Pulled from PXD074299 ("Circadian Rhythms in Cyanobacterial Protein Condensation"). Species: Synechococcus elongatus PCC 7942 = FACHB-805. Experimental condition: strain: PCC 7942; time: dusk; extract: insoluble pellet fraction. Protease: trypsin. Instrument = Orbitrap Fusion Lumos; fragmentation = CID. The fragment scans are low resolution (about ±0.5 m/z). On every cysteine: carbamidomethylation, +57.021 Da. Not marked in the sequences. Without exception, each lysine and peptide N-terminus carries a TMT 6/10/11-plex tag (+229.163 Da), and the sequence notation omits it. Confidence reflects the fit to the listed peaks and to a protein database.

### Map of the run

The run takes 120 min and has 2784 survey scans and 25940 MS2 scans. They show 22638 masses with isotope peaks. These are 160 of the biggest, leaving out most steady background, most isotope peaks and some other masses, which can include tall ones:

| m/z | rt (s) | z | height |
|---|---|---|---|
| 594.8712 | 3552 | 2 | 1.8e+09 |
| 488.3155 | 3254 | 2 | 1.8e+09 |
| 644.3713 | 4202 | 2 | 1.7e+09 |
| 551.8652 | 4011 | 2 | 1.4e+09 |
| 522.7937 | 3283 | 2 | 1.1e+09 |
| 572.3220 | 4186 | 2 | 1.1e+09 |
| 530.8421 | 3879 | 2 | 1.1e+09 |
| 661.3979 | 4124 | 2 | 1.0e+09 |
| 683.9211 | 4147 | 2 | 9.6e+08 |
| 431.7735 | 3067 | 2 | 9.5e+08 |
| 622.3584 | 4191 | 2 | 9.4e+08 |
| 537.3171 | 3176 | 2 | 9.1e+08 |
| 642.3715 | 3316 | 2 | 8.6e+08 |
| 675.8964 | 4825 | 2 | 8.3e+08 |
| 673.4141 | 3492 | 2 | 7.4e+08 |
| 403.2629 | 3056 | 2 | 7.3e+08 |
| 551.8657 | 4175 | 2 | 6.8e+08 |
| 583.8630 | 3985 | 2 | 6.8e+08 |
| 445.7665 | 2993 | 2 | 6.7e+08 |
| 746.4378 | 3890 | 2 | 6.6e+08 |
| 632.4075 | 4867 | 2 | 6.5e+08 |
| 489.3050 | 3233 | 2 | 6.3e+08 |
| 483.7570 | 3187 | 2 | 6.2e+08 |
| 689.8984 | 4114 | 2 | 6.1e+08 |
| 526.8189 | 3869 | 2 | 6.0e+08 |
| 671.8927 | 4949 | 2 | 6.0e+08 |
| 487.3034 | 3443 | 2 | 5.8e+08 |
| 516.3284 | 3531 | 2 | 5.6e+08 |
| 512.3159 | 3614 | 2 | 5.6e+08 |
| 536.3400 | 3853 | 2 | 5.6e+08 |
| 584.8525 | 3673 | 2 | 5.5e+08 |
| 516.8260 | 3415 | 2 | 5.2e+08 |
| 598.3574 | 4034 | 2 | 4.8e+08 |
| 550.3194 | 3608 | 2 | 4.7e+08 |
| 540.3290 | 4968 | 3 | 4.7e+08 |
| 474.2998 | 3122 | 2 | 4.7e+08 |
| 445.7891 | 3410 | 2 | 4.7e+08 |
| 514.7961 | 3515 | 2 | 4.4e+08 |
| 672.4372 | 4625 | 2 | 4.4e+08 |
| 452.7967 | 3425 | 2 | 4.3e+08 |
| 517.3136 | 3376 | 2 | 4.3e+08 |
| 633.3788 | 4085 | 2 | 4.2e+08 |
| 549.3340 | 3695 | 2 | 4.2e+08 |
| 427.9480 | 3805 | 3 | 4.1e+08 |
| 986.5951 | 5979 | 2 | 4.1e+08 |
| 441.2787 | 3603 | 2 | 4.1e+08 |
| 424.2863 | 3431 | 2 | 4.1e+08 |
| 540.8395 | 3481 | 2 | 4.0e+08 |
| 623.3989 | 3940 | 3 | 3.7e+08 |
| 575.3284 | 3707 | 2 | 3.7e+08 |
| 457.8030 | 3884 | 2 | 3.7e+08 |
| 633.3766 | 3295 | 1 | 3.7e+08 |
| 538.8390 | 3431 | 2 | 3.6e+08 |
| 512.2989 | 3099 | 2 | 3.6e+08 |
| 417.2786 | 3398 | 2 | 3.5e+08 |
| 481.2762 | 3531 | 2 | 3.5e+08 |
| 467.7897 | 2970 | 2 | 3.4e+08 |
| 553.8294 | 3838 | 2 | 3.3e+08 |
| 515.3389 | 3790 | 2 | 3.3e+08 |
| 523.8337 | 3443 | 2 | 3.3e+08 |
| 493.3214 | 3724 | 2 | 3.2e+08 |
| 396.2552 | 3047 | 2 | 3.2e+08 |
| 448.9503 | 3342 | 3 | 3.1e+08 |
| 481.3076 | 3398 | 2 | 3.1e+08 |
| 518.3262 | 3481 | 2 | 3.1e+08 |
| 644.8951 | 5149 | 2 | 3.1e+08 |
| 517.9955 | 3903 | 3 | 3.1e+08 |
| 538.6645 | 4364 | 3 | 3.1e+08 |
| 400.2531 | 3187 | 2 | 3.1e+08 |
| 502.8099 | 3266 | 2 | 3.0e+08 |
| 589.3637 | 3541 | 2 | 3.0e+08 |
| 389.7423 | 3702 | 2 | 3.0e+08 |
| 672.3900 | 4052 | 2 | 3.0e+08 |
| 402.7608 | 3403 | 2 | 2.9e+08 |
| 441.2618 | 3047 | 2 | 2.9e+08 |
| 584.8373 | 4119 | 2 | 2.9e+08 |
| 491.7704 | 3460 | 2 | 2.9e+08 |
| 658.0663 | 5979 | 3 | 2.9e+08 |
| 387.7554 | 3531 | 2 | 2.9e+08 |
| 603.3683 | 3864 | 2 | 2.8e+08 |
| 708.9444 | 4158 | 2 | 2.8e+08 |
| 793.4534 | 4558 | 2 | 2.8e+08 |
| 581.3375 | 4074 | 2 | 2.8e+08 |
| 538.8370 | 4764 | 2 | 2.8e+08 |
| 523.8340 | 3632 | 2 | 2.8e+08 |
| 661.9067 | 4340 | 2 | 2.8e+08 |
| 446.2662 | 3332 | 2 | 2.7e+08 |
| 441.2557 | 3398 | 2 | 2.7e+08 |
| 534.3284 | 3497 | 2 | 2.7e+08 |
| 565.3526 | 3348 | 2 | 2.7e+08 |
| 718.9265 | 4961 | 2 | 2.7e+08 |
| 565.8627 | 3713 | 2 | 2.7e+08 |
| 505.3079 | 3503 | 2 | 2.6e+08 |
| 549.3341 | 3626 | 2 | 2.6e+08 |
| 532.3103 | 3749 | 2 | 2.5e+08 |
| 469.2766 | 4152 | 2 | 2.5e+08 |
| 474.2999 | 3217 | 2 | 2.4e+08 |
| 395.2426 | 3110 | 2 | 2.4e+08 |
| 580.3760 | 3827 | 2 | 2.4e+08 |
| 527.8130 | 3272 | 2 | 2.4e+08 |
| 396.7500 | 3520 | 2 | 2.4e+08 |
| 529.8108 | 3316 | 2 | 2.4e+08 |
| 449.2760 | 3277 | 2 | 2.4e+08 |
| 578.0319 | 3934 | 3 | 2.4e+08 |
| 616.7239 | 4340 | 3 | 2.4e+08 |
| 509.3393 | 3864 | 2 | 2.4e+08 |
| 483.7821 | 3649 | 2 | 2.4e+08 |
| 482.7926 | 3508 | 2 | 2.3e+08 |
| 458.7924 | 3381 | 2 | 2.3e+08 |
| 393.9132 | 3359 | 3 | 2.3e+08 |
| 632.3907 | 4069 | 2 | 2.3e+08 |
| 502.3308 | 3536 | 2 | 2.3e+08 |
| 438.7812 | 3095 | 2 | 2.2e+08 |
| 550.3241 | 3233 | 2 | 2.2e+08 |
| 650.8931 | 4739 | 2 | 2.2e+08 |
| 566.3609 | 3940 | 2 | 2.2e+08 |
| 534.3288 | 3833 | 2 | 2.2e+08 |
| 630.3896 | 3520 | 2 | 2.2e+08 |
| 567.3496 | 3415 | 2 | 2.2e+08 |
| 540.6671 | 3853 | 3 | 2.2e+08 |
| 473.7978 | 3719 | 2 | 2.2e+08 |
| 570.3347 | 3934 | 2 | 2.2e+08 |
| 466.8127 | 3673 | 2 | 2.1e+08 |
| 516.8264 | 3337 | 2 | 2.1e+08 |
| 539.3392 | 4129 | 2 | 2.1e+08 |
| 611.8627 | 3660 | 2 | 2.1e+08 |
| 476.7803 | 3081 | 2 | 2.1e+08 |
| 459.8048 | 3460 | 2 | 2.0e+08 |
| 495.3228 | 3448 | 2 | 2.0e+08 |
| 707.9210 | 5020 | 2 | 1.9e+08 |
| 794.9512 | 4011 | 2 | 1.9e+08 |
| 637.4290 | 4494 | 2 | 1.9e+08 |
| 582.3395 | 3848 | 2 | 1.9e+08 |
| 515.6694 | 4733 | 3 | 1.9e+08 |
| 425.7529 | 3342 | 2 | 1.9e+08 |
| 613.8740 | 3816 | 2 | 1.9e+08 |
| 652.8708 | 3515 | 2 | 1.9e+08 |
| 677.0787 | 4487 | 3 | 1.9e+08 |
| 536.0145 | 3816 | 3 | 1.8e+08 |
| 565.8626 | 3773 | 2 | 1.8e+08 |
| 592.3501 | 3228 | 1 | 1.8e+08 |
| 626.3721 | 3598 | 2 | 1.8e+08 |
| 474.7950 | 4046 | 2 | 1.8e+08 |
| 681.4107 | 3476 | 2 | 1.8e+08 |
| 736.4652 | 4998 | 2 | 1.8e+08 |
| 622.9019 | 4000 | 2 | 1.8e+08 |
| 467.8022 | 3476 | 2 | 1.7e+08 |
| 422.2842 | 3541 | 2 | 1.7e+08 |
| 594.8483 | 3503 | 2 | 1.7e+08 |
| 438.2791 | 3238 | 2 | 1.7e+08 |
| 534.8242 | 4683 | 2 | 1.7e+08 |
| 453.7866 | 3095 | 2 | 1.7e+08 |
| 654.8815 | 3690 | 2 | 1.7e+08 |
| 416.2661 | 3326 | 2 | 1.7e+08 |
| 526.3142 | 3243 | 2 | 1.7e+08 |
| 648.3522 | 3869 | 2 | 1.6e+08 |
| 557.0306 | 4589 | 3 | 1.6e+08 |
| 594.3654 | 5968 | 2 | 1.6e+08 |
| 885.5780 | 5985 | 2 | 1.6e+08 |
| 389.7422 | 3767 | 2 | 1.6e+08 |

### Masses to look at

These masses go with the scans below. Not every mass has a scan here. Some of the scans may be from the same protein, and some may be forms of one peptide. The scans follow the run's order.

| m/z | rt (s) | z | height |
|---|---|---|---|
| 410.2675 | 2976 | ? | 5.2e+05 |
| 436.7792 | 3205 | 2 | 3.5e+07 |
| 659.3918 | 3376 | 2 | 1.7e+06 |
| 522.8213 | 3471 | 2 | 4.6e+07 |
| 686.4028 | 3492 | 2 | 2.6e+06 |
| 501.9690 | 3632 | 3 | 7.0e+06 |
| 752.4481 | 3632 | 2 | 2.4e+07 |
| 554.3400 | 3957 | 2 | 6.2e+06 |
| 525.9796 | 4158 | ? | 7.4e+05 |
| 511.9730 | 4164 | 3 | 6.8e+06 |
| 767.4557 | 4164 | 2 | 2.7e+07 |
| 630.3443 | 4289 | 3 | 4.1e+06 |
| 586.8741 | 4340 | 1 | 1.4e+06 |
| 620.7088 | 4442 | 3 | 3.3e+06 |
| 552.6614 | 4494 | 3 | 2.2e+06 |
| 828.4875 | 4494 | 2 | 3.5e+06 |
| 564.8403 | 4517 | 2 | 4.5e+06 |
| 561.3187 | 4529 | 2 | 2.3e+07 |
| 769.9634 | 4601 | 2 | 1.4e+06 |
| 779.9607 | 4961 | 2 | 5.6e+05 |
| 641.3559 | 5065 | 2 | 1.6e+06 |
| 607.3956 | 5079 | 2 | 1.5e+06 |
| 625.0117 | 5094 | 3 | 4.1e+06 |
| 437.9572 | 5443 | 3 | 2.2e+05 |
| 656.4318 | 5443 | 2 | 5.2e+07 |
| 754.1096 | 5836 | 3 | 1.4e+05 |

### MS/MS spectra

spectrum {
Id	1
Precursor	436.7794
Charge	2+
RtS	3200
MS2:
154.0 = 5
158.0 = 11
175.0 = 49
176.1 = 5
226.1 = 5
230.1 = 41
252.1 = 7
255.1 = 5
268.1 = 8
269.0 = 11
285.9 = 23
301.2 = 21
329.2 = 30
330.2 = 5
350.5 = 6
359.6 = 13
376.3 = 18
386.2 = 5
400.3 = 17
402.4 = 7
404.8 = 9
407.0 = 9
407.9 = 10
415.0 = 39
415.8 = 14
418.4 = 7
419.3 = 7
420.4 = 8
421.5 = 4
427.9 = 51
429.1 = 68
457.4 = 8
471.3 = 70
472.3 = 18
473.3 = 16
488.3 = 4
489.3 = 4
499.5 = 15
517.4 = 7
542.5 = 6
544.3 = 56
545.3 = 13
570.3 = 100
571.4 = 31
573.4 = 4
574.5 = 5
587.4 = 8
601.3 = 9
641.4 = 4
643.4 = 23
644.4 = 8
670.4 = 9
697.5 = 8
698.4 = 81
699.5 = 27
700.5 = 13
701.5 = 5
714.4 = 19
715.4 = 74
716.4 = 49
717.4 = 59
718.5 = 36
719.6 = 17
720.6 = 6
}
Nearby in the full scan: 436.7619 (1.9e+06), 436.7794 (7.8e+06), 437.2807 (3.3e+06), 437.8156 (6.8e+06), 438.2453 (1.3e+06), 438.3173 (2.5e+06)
Best candidate: AVGLAGR - probable
From: Transglutaminase-like (Synpcc7942_1034, Q31PF5)
Peaks accounted for: y1 (175.0); y5 (473.3); b1 (301.2); b2 (400.3); b3 (457.4); b4 (570.3); b5 (641.4); b6 (698.4); y1-NH3 (158.0); a6 (670.4); precursor-H2O 2+ (427.9); b4 M+1 (571.4); b6 M+1 (699.5)

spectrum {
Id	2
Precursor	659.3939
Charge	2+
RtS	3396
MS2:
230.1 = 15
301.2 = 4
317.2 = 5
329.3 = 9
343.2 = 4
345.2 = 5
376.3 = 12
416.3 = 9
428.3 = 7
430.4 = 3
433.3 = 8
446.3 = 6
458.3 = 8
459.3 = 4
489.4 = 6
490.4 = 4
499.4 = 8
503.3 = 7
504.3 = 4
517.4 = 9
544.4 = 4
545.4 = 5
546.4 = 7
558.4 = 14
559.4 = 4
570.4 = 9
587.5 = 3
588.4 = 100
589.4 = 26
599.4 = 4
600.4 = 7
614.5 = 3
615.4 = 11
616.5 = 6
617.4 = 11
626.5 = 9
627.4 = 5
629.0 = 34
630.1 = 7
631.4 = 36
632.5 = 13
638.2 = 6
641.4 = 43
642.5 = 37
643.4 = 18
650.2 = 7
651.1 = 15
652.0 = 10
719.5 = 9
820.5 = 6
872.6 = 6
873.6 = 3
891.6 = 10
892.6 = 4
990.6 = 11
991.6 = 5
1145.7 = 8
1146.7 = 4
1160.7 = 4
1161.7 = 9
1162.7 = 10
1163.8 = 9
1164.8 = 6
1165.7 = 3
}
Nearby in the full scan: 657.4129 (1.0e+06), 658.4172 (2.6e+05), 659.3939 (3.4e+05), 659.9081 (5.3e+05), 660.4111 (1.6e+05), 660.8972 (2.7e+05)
Best candidate: SEPSAAAVK - probable
From: UPF0102 protein Synpcc7942_0312 (Synpcc7942_0312, Q31RH5)
Peaks accounted for: y1 (376.3); y3 (546.4); y4 (617.4); y7 (872.6); b1 (317.2); b2 (446.3); y2-NH3 (458.3); y4-H2O (599.4); y4-NH3 (600.4); b2-H2O (428.3); y7 M+1 (873.6)

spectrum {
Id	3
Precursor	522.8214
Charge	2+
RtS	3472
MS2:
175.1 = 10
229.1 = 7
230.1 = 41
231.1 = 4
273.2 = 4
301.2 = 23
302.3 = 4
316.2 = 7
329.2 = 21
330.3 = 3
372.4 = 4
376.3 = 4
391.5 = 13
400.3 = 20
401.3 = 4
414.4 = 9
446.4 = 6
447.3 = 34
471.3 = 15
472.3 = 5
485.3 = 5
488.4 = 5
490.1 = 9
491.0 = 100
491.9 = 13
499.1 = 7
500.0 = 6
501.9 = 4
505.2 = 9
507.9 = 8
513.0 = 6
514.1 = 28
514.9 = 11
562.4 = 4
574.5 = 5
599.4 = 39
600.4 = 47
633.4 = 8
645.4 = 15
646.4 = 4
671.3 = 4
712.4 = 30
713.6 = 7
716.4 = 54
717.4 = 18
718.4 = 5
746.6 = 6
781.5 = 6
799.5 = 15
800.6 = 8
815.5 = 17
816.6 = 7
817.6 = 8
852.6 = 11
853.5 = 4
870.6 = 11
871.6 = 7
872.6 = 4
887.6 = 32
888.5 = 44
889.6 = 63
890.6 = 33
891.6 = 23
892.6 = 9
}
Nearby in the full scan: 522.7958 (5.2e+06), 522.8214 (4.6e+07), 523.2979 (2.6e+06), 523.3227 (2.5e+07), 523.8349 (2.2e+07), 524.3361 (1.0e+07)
Best candidate: VAAQLSAR - secure
From: DUF3386 domain-containing protein (Synpcc7942_2583, Q31K06)
Peaks accounted for: y1 (175.1); y4 (446.4); y5 (574.5); y6 (645.4); y7 (716.4); b1 (329.2); b2 (400.3); b3 (471.3); b4 (599.4); b5 (712.4); b6 (799.5); b7 (870.6); y3-NH3 (316.2); b6-H2O (781.5); b7-H2O (852.6); a1 (301.2); a2 (372.4); precursor-H2O 2+ (514.1); b2 M+1 (401.3); b3 M+1 (472.3); y6 M+1 (646.4); b5 M+1 (713.6); y7 M+1 (717.4); b6 M+1 (800.6); b7 M+1 (871.6)

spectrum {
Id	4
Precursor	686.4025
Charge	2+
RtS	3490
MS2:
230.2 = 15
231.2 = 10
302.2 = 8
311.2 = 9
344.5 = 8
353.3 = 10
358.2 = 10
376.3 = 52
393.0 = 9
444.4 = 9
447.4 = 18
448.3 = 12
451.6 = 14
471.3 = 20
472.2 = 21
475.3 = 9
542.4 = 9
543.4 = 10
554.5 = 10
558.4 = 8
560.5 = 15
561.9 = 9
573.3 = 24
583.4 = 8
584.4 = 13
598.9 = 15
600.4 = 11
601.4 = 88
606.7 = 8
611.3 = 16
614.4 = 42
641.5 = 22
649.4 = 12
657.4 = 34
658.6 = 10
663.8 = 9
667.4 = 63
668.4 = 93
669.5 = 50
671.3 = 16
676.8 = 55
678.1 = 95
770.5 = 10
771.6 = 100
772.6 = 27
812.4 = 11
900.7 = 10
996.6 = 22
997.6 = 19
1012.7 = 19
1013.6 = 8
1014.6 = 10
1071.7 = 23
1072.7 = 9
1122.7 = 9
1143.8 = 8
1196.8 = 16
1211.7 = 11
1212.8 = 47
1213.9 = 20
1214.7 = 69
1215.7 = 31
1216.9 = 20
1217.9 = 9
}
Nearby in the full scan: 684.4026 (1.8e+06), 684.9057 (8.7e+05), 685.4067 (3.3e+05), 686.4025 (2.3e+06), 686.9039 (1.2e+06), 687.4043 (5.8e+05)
Best candidate: AGNEPNLAK - secure
From: Hydroxyneurosporene-O-methyltransferase (Synpcc7942_0499, Q31QY8)
Peaks accounted for: y1 (376.3); y2 (447.4); y3 (560.5); y5 (771.6); y6 (900.7); y7 (1014.6); y8 (1071.7); b2 (358.2); b3 (472.2); b4 (601.4); b6 (812.4); y3-H2O (542.4); y3-NH3 (543.4); y4-NH3 (657.4); b4-H2O (583.4); b4-NH3 (584.4); a3 (444.4); b8 or y7-H2O (996.6); y4-NH3 M+1 (658.6); y5 M+1 (772.6); y8 M+1 (1072.7)

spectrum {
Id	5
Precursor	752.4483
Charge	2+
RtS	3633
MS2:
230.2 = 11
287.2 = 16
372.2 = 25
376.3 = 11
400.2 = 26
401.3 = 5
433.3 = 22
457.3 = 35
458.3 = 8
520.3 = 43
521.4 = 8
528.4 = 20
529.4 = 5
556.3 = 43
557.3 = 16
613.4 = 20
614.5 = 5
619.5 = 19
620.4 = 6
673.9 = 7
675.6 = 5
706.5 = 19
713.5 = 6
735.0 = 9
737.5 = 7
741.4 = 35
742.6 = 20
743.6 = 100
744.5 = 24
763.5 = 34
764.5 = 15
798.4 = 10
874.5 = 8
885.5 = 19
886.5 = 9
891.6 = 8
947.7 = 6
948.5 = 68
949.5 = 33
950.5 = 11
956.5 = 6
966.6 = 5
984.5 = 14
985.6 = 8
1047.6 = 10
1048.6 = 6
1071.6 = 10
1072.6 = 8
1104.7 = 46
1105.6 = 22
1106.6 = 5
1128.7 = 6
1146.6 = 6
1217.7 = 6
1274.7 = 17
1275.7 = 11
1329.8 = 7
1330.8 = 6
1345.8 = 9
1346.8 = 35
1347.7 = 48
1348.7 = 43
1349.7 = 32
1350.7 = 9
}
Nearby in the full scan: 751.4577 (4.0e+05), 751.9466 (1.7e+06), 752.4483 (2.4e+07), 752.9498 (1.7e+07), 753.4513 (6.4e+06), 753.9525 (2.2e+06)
Best candidate: GIGVGQGSVSGK - secure
From: Pyruvate kinase (Synpcc7942_0098, Q31S39)
Peaks accounted for: y1 (376.3); y2 (433.3); y3 (520.3); y4 (619.5); y5 (706.5); y6 (763.5); y7 (891.6); y8 (948.5); y9 (1047.6); y10 (1104.7); y11 (1217.7); b1 (287.2); b2 (400.2); b3 (457.3); b4 (556.3); b5 (613.4); b6 (741.4); b7 (798.4); b8 (885.5); b9 (984.5); b10 (1071.6); b11 (1128.7); y7-NH3 (874.5); b9-H2O (966.6); a2 (372.2); a4 (528.4); a6 (713.5); precursor-H2O 2+ (743.6); b2 M+1 (401.3); b3 M+1 (458.3); y3 M+1 (521.4); b4 M+1 (557.3); b5 M+1 (614.5); y4 M+1 (620.4); b6 M+1 (742.6); y6 M+1 (764.5); b8 M+1 (886.5); y8 M+1 (949.5); b9 M+1 (985.6); y9 M+1 (1048.6); b10 M+1 (1072.6); y10 M+1 (1105.6)

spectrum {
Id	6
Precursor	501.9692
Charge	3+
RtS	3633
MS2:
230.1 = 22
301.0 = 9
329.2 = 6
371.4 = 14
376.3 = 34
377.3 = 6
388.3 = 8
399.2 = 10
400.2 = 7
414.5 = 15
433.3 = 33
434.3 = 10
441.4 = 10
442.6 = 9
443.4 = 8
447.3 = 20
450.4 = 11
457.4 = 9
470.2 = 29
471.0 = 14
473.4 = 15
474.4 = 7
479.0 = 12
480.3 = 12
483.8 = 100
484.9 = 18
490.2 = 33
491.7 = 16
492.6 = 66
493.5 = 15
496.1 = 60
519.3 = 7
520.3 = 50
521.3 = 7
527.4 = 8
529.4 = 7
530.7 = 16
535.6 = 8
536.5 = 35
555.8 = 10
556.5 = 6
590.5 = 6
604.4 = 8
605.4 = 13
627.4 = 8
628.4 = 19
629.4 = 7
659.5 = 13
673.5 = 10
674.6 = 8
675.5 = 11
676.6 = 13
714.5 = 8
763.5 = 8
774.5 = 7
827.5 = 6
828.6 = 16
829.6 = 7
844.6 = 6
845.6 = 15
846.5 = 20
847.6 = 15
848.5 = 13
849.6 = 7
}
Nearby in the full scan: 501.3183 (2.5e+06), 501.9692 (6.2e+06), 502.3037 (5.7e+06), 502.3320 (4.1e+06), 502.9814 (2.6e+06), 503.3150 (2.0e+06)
Same neutral mass as scan 5, at another charge and at about the same time. Shared peaks include that scan's b3, y1, y2, y3 and y6.
Best candidate: GIGVGQGSVSGK - secure
From: Pyruvate kinase (Synpcc7942_0098, Q31S39)
Peaks accounted for: y1 (376.3); y2 (433.3); y3 (520.3); y6 (763.5); b3 (457.4); b6 2+ (371.4); b9 2+ (492.6); b10 2+ (536.5); b9-H2O 2+ (483.8); b10-H2O 2+ (527.4); precursor-H2O 3+ (496.1); y1 M+1 (377.3); y2 M+1 (434.3); y3 M+1 (521.3)

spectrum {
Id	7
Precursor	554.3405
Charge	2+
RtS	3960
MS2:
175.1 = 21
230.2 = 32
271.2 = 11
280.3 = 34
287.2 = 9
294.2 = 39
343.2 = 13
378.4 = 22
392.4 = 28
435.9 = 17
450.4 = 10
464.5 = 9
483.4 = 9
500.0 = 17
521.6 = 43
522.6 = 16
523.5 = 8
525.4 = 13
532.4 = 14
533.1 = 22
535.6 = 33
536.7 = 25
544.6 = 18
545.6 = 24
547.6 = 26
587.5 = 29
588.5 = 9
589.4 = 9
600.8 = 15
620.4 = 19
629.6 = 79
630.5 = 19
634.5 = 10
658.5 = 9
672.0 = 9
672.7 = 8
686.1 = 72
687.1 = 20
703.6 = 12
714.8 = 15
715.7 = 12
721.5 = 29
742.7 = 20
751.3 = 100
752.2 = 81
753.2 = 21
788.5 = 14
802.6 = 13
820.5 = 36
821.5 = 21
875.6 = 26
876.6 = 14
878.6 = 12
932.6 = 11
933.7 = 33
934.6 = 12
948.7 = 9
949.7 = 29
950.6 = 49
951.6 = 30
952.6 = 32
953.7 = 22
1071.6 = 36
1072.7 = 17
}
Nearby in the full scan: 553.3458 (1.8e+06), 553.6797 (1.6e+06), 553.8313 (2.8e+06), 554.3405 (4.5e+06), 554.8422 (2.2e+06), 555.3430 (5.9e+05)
Best candidate: GYAVTVLR - secure
From: Phenazine biosynthesis PhzC/PhzF protein (Synpcc7942_1598, Q31MU1)
Peaks accounted for: y1 (175.1); y5 (587.5); y5 2+ (294.2); y6 (658.5); b1 (287.2); b2 (450.4); b3 (521.6); b4 (620.4); b5 (721.5); b6 (820.5); b7 (933.7); b5-H2O (703.6); b6-H2O (802.6); precursor-H2O 2+ (545.6); b3 M+1 (522.6); y5 M+1 (588.5); b7 M+1 (934.6)

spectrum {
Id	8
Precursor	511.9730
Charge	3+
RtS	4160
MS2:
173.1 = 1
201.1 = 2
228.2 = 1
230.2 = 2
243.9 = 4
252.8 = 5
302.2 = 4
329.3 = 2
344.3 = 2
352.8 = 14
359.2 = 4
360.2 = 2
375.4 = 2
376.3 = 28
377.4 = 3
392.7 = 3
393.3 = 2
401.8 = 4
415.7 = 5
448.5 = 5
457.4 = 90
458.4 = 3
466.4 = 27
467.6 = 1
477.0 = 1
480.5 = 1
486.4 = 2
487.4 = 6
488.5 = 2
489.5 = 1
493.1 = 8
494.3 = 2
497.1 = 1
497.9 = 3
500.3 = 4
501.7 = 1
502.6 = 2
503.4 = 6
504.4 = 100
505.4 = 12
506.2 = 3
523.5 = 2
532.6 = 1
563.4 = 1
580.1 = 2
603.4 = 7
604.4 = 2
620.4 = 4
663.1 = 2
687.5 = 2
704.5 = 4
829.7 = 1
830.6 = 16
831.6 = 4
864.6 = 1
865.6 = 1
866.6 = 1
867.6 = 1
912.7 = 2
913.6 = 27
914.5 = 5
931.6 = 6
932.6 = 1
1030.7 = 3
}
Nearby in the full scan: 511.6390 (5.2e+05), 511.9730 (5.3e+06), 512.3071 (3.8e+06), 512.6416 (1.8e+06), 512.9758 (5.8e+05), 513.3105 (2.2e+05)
Best candidate: FADGPITVQK - secure
From: Pyruvate kinase (Synpcc7942_0098, Q31S39)
Peaks accounted for: y1 (376.3); y2 (504.4); y2 2+ (252.8); y3 (603.4); y3 2+ (302.2); y4 (704.5); y4 2+ (352.8); b4 (620.4); b6 (830.6); b6 2+ (415.7); b7 (931.6); b7 2+ (466.4); b8 (1030.7); y2-NH3 (487.4); b7-H2O (913.6); b7-H2O 2+ (457.4); y2-NH3 M+1 (488.5); y2 M+1 (505.4); y3 M+1 (604.4); b6 M+1 (831.6); b7 M+1 (932.6)

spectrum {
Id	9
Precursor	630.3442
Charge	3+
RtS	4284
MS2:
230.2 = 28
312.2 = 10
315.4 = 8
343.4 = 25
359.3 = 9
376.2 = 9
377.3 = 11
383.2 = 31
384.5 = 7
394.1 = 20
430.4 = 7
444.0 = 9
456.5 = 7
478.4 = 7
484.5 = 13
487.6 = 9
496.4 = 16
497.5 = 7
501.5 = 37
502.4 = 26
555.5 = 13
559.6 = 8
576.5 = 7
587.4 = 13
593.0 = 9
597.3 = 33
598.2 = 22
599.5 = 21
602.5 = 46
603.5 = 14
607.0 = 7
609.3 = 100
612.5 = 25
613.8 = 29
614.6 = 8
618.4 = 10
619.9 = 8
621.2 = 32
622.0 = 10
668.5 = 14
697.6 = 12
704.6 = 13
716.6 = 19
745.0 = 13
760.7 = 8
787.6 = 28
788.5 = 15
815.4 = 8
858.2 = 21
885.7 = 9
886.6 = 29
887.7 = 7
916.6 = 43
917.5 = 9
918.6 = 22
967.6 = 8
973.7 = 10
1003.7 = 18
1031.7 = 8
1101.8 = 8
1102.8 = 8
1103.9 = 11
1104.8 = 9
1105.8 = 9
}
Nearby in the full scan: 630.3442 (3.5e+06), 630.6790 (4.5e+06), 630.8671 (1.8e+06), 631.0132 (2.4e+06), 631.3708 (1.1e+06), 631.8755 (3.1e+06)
Best candidate: FPIEAVSTM[Oxidation]ATIAHR - secure
From: Pyruvate kinase (Synpcc7942_0098, Q31S39)
Peaks accounted for: y2 (312.2); y3 (383.2); y4 (496.4); y5 (597.3); y6 (668.5); y7 (815.4); y8 (916.6); y9 (1003.7); y10 (1102.8); b1 (377.3); b4 (716.6); b5 (787.6); b6 (886.6); b7 (973.7); b7 2+ (487.6); b11 2+ (697.6); b14 2+ (858.2); b2-H2O (456.5); b9-H2O 2+ (602.5); b12-H2O 2+ (745.0); b3 or y11 2+ (587.4); y4 M+1 (497.5); b5 M+1 (788.5); b6 M+1 (887.7); y8 M+1 (917.5)

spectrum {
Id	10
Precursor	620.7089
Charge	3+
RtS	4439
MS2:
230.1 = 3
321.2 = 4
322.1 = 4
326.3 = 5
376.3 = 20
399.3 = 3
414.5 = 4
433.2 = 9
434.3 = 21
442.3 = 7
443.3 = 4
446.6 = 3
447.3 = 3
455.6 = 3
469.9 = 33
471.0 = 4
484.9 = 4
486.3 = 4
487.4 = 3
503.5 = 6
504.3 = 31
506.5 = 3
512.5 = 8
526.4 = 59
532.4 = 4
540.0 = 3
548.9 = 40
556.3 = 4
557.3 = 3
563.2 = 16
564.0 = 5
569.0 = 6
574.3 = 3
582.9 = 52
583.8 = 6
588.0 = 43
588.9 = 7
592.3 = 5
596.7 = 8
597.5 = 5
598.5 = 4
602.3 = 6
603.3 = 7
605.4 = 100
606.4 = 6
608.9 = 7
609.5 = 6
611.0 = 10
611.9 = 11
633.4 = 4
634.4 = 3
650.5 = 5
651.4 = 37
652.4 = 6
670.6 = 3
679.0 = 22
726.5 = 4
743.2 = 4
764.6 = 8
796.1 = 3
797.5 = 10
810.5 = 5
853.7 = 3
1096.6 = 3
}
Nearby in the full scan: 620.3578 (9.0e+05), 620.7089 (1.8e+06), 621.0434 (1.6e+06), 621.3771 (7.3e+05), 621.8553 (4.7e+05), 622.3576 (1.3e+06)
Best candidate: no peptide assigned

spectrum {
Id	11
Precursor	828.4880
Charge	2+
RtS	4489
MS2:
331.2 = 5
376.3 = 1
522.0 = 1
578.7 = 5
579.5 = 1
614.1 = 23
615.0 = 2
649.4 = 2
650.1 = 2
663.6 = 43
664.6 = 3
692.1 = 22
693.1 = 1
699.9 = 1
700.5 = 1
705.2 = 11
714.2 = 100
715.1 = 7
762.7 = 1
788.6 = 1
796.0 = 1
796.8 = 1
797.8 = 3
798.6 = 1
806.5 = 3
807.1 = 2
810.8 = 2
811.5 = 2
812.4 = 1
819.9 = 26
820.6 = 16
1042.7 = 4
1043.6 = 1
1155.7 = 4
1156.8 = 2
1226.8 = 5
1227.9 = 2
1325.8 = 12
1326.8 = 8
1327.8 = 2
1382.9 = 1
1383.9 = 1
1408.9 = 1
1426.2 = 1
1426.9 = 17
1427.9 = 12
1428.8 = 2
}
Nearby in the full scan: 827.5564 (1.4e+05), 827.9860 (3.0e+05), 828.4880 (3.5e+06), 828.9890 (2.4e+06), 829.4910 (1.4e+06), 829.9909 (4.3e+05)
Best candidate: FRPTTPILAVTPN - secure
From: Pyruvate kinase (Synpcc7942_0098, Q31S39)
Peaks accounted for: y3 (331.2); b7 (1042.7); b8 (1155.7); b9 (1226.8); b9 2+ (614.1); b10 (1325.8); b10 2+ (663.6); b11 (1426.9); b11 2+ (714.2); y8-H2O (806.5); b11-H2O (1408.9); b11-H2O 2+ (705.2); b7 M+1 (1043.6); b8 M+1 (1156.8); b9 M+1 (1227.9); b10 M+1 (1326.8); b11 M+1 (1427.9)

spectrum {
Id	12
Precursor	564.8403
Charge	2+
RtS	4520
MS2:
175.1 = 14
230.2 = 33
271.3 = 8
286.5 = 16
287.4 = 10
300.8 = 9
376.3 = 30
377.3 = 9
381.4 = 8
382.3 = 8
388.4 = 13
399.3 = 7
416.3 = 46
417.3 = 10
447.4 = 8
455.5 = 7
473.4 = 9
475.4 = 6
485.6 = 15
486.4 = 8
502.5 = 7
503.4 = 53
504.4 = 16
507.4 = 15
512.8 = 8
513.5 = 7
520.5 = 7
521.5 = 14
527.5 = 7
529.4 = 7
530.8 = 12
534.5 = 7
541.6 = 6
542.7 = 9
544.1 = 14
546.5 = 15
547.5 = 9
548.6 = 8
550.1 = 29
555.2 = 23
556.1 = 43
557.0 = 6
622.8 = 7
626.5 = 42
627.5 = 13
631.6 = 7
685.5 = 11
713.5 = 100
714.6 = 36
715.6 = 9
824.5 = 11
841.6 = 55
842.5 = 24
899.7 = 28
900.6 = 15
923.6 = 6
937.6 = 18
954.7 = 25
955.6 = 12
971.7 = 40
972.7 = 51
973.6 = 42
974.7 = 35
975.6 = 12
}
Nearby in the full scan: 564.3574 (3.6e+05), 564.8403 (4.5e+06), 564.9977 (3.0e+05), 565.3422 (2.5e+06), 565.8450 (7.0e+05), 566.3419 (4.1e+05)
Best candidate: WSPIQLR - secure
From: Fe2OG dioxygenase domain-containing protein (Synpcc7942_1296, Q31NP3)
Peaks accounted for: y1 (175.1); y4 (529.4); y5 (626.5); y6 (713.5); b2 (503.4); b5 (841.6); b6 (954.7); y2-NH3 (271.3); y3-NH3 (399.3); b5-NH3 (824.5); b6-NH3 (937.6); a1 (388.4); a2 (475.4); a4 (685.5); y3 or b1 (416.3); precursor-H2O 2+ (556.1); b2 M+1 (504.4); y5 M+1 (627.5); y6 M+1 (714.6); b5 M+1 (842.5); b6 M+1 (955.6)

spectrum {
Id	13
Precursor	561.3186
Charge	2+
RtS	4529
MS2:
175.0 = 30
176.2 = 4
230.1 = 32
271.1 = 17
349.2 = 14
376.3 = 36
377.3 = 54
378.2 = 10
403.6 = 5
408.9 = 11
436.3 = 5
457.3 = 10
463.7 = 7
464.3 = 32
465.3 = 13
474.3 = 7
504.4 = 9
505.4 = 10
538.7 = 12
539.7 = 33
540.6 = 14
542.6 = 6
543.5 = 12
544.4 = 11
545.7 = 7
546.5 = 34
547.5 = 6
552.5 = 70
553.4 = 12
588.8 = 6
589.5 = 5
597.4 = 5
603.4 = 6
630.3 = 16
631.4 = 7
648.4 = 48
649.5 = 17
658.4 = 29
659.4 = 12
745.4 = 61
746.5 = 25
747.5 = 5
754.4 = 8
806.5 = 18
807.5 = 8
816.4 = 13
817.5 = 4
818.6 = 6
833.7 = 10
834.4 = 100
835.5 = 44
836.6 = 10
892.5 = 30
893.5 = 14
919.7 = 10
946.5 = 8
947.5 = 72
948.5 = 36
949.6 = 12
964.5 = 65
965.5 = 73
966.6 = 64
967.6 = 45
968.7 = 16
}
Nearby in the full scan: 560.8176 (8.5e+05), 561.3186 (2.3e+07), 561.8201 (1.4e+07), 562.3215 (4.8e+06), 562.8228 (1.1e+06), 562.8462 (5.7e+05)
Best candidate: FSPSWIR - secure
From: Uncharacterized protein (Synpcc7942_1776, Q31MB3)
Peaks accounted for: y1 (175.0); y3 (474.3); y5 (658.4); y6 (745.4); b1 (377.3); b2 (464.3); b4 (648.4); b5 (834.4); b6 (947.5); y2-NH3 (271.1); y3-NH3 (457.3); b4-H2O (630.3); b5-H2O (816.4); a1 (349.2); a2 (436.3); precursor-H2O 2+ (552.5); b1 M+1 (378.2); b2 M+1 (465.3); b4 M+1 (649.5); y5 M+1 (659.4); y6 M+1 (746.5); b5-H2O M+1 (817.5); b5 M+1 (835.5); b6 M+1 (948.5)

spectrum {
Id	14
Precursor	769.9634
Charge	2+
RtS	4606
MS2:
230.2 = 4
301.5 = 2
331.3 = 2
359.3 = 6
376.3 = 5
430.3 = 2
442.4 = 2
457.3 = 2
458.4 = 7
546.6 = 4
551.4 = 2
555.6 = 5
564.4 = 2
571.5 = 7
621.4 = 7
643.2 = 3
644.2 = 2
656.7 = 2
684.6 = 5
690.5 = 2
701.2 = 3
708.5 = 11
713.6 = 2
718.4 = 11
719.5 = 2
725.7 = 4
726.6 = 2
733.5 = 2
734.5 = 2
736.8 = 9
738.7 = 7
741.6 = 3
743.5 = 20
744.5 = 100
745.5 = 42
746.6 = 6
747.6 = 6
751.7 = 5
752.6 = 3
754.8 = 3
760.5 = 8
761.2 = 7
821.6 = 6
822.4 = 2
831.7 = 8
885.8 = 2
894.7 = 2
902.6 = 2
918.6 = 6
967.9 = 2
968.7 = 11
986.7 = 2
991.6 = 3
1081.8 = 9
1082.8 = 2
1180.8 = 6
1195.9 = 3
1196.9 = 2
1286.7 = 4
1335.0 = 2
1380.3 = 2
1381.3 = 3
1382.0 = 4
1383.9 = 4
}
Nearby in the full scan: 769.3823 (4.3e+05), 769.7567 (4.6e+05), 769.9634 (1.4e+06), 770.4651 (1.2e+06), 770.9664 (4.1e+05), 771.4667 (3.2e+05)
Best candidate: EVLFLSGSTK - secure
From: DEAD/DEAH box helicase-like (Synpcc7942_0874, Q31PW5)
Peaks accounted for: y1 (376.3); y3 (564.4); y4 (621.4); y5 (708.5); y6 (821.6); y7 (968.7); y8 (1081.8); y9 (1180.8); b2 (458.4); b3 (571.5); b4 (718.4); b5 (831.7); b6 (918.6); a1 (331.3); precursor-H2O 2+ (760.5); b4 M+1 (719.5); y6 M+1 (822.4); y8 M+1 (1082.8)

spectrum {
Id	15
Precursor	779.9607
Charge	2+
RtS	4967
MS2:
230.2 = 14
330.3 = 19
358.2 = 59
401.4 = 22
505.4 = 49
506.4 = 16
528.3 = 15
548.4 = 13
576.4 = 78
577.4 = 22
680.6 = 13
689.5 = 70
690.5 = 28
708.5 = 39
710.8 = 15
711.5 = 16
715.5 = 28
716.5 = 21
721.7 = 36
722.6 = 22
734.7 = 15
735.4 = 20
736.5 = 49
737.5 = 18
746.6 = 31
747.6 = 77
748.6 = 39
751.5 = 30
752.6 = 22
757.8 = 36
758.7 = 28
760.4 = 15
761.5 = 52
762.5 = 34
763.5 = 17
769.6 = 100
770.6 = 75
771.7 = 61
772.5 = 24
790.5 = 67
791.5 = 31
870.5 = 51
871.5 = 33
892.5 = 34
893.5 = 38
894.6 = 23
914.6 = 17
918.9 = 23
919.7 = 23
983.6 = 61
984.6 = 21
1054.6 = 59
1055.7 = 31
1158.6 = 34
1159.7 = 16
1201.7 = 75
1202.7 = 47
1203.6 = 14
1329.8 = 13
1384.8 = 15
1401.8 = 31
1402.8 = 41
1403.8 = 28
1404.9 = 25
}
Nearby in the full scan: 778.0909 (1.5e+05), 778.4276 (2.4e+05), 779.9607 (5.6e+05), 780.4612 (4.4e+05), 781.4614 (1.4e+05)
Best candidate: QFALTPAAELLR - secure
From: Hydroxyneurosporene-O-methyltransferase (Synpcc7942_0499, Q31QY8)
Peaks accounted for: y3 (401.4); y7 (769.6); y8 (870.5); y9 (983.6); y10 (1054.6); y11 (1201.7); b1 (358.2); b2 (505.4); b3 (576.4); b4 (689.5); b5 (790.5); b9 (1158.6); b11 (1384.8); y7-H2O (751.5); a1 (330.3); a3 (548.4); b2 M+1 (506.4); b3 M+1 (577.4); b4 M+1 (690.5); b5 M+1 (791.5); y8 M+1 (871.5); y9 M+1 (984.6); y10 M+1 (1055.7); b9 M+1 (1159.7); y11 M+1 (1202.7)

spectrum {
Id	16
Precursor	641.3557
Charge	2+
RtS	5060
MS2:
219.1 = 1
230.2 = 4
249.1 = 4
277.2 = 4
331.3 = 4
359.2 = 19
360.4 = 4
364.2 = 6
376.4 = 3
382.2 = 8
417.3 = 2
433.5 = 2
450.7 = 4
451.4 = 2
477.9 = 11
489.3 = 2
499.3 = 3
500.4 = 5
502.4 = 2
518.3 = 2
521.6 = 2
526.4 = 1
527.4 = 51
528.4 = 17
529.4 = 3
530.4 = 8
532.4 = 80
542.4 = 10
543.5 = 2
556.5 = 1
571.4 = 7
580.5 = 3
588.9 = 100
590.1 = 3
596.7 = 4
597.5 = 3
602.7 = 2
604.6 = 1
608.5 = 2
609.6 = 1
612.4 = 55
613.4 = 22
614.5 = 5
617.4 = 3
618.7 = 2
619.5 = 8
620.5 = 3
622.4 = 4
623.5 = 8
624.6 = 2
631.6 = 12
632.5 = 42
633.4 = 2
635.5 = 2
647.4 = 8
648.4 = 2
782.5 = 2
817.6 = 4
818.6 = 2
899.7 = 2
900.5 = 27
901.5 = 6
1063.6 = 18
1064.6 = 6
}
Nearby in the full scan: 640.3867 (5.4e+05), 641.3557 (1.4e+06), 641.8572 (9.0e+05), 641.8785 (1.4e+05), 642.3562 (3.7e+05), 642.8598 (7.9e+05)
Best candidate: GVNFPGVYLS - favoured
From: Pyruvate kinase (Synpcc7942_0098, Q31S39), if the peptide is right
Peaks accounted for: y3 (382.2); b3 (500.4); b4 (647.4); b7 (900.5); b8 (1063.6); y3-H2O (364.2); y6-H2O (617.4); a4 (619.5); precursor-H2O 2+ (632.5); b4 M+1 (648.4); b7 M+1 (901.5); b8 M+1 (1064.6)

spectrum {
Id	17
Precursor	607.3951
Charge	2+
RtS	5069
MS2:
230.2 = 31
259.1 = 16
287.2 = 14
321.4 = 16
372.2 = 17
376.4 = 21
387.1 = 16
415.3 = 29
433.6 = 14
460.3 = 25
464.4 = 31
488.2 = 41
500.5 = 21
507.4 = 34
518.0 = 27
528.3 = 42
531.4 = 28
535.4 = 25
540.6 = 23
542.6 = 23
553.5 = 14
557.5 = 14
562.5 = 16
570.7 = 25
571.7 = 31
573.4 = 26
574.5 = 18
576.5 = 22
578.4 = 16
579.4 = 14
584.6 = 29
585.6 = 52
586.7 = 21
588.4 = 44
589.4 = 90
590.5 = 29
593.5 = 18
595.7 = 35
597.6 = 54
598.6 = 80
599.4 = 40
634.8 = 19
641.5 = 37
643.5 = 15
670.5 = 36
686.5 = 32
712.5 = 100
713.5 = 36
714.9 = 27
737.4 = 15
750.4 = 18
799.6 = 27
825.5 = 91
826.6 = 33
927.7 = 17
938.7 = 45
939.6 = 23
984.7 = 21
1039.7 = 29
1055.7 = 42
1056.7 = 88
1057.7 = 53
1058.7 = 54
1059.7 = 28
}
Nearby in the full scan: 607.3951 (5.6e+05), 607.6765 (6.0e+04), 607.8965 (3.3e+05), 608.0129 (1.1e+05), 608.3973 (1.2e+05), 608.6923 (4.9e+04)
Best candidate: GQILALLTR - secure
From: DEAD/DEAH box helicase-like (Synpcc7942_0874, Q31PW5)
Peaks accounted for: y5 (573.4); y6 (686.5); y7 (799.6); y8 (927.7); y8 2+ (464.4); b1 (287.2); b2 (415.3); b3 (528.3); b4 (641.5); b5 (712.5); b6 (825.5); b7 (938.7); b8 (1039.7); y3-NH3 (372.2); a3 (500.5); a1 or y2-NH3 (259.1); precursor-H2O 2+ (598.6); b5 M+1 (713.5); b6 M+1 (826.6); b7 M+1 (939.6)

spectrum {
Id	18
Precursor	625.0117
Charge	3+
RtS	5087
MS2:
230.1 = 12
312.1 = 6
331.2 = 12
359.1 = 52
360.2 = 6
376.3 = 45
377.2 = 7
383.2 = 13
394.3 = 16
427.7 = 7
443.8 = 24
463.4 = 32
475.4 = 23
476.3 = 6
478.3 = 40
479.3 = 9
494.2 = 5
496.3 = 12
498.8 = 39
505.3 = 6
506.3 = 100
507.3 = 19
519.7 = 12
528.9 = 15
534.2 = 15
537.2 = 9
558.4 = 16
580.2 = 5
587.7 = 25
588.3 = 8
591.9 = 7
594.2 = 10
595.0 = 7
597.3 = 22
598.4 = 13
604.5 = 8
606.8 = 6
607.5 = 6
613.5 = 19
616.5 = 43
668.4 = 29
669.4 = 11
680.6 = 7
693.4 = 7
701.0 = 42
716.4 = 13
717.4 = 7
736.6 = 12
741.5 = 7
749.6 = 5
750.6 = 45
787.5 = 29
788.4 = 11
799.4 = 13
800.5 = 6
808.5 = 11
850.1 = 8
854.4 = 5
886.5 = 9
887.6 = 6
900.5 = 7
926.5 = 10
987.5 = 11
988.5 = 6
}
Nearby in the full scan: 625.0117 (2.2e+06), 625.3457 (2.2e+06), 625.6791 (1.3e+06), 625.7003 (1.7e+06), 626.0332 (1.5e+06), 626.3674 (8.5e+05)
Compared with scan 9, the neutral mass is about 16.00 Da lighter. The peaks in common include scan 9's b4, b5, b6, y2, y3, y4, y5 and y6. Shifted by that mass, divided by the ion's charge: that scan's b14 2+ to 850.1, y7 to 799.4, y8 to 900.5, y9 to 987.5.
Best candidate: FPIEAVSTMATIAHR - secure
From: Pyruvate kinase (Synpcc7942_0098, Q31S39)
Peaks accounted for: y2 (312.1); y3 (383.2); y4 (496.3); y5 (597.3); y6 (668.4); y7 (799.4); y8 (900.5); y9 (987.5); b1 (377.2); b4 (716.4); b5 (787.5); b6 (886.5); b14 2+ (850.1); b8-H2O 2+ (528.9); b7-H2O 2+ or y4-H2O (478.3); y6 M+1 (669.4); b4 M+1 (717.4); b5 M+1 (788.4); y7 M+1 (800.5); b6 M+1 (887.6); y9 M+1 (988.5)

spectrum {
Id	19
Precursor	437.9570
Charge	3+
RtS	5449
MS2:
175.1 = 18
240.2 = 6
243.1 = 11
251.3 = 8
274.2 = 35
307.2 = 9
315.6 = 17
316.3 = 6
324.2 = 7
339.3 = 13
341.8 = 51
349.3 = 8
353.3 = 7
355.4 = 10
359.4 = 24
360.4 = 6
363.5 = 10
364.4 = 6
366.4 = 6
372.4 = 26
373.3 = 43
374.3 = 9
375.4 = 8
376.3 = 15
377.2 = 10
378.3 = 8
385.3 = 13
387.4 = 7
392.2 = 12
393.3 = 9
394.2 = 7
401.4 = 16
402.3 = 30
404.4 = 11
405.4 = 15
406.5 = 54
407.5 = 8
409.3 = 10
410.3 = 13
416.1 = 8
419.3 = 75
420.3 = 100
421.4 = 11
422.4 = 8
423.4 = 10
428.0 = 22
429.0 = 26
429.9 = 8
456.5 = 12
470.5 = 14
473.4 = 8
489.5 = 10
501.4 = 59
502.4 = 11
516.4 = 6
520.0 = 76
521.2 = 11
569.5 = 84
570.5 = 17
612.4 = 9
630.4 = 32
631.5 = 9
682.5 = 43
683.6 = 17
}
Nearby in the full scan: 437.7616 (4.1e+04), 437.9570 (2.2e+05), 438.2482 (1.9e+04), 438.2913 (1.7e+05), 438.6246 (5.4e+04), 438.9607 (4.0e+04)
Best candidate: LLLLEQVVR - secure
From: Hydroxyneurosporene-O-methyltransferase (Synpcc7942_0499, Q31QY8)
Peaks accounted for: y1 (175.1); y2 (274.2); y3 (373.3); y4 (501.4); y4 2+ (251.3); y5 (630.4); y5 2+ (315.6); y6 2+ (372.4); y7 2+ (429.0); b4 (682.5); b4 2+ (341.8); b5 2+ (406.5); b6 2+ (470.5); b7 2+ (520.0); b3 or b8 2+ (569.5); y3 M+1 (374.3); y4 M+1 (502.4); y5 M+1 (631.5); b4 M+1 (683.6)

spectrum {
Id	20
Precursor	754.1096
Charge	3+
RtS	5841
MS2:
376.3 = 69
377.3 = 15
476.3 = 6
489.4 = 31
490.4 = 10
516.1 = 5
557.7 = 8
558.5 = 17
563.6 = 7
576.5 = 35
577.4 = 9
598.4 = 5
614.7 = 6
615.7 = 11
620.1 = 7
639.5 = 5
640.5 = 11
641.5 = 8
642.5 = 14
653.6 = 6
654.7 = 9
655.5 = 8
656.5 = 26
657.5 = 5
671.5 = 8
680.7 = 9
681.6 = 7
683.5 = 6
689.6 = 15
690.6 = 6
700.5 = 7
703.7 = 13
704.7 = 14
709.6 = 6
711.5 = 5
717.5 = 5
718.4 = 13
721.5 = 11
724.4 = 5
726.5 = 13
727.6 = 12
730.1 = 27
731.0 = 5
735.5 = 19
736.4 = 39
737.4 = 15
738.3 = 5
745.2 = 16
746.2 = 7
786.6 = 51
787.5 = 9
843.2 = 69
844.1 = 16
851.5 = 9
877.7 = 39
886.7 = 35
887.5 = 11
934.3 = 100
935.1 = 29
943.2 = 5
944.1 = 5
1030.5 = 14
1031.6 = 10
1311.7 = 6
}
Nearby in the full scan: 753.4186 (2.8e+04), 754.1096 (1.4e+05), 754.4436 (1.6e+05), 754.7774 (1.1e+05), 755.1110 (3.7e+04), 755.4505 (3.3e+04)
Best candidate: FQNDPQAPAIFILSLK - probable
From: DEAD/DEAH box helicase-like (Synpcc7942_0874, Q31PW5)
Peaks accounted for: y1 (376.3); y2 (489.4); y3 (576.5); y4 (689.6); b7 (1030.5); b10 (1311.7); b10 2+ (656.5); b11 2+ (730.1); b12 2+ (786.6); b13 2+ (843.2); b14 2+ (886.7); y4-H2O (671.5); y10-H2O 2+ (642.5); b14-H2O 2+ (877.7); b15-H2O 2+ (934.3); y8-H2O 2+ or y3-H2O (558.5); y2 M+1 (490.4); y3 M+1 (577.4); y4 M+1 (690.6); b7 M+1 (1031.6)

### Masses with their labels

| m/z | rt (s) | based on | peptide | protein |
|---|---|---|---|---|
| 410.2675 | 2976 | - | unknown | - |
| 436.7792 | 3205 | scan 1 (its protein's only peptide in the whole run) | AVGLAGR | Transglutaminase-like (Q31PF5) (rests on one peptide) |
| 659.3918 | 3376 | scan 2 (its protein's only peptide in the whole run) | SEPSAAAVK | Synpcc7942_0312 (rests on one peptide) |
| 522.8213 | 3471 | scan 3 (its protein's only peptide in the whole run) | VAAQLSAR | DUF3386 domain-containing protein (Q31K06) (rests on one peptide) |
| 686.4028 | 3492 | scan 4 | AGNEPNLAK | Hydroxyneurosporene-O-methyltransferase (Q31QY8) |
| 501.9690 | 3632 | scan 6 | GIGVGQGSVSGK | Pyruvate kinase (Q31S39) |
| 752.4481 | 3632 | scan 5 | GIGVGQGSVSGK | Pyruvate kinase (Q31S39) |
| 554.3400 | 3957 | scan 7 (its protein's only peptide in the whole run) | GYAVTVLR | Phenazine biosynthesis PhzC/PhzF protein (Q31MU1) (rests on one peptide) |
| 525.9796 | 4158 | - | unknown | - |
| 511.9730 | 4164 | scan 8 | FADGPITVQK | Pyruvate kinase (Q31S39) |
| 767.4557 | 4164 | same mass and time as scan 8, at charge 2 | FADGPITVQK | Pyruvate kinase (Q31S39) |
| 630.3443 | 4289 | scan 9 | FPIEAVSTM[Oxidation]ATIAHR | Pyruvate kinase (Q31S39) |
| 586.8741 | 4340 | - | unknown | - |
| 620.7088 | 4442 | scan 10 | unknown | - |
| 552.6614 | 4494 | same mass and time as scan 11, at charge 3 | FRPTTPILAVTPN | Pyruvate kinase (Q31S39) |
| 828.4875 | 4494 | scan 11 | FRPTTPILAVTPN | Pyruvate kinase (Q31S39) |
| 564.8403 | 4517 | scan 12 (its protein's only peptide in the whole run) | WSPIQLR | Fe2OG dioxygenase domain-containing protein (Q31NP3) (rests on one peptide) |
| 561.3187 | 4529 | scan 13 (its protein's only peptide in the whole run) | FSPSWIR | Uncharacterized protein (Q31MB3) (rests on one peptide) |
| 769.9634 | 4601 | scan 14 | EVLFLSGSTK | DEAD/DEAH box helicase-like (Q31PW5) |
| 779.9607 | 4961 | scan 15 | QFALTPAAELLR | Hydroxyneurosporene-O-methyltransferase (Q31QY8) |
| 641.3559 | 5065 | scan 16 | GVNFPGVYLS (uncertain) | Pyruvate kinase (Q31S39), if the peptide is right |
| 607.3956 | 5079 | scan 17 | GQILALLTR | DEAD/DEAH box helicase-like (Q31PW5) |
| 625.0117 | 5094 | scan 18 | FPIEAVSTMATIAHR | Pyruvate kinase (Q31S39) |
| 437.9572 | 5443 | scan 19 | LLLLEQVVR | Hydroxyneurosporene-O-methyltransferase (Q31QY8) |
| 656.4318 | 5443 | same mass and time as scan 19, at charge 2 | LLLLEQVVR | Hydroxyneurosporene-O-methyltransferase (Q31QY8) |
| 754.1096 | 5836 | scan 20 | FQNDPQAPAIFILSLK | DEAD/DEAH box helicase-like (Q31PW5) |

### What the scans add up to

- Scans 4, 15 and 19: 3 peptides of Hydroxyneurosporene-O-methyltransferase (Synpcc7942_0499, Q31QY8). These scans cover residues 73-84 and 264-281 of its 331 residues.
- Scans 5, 6, 8, 9, 11 and 18: 4 peptides of Pyruvate kinase (Synpcc7942_0098, Q31S39). These scans cover residues 83-92, 325-339, 393-405 and 481-492 of its 594 residues. Scan 16 may belong here too.
- Scans 14, 17 and 20: 3 peptides of DEAD/DEAH box helicase-like (Synpcc7942_0874, Q31PW5). These scans cover residues 803-811, 880-889 and 900-915 of its 1019 residues.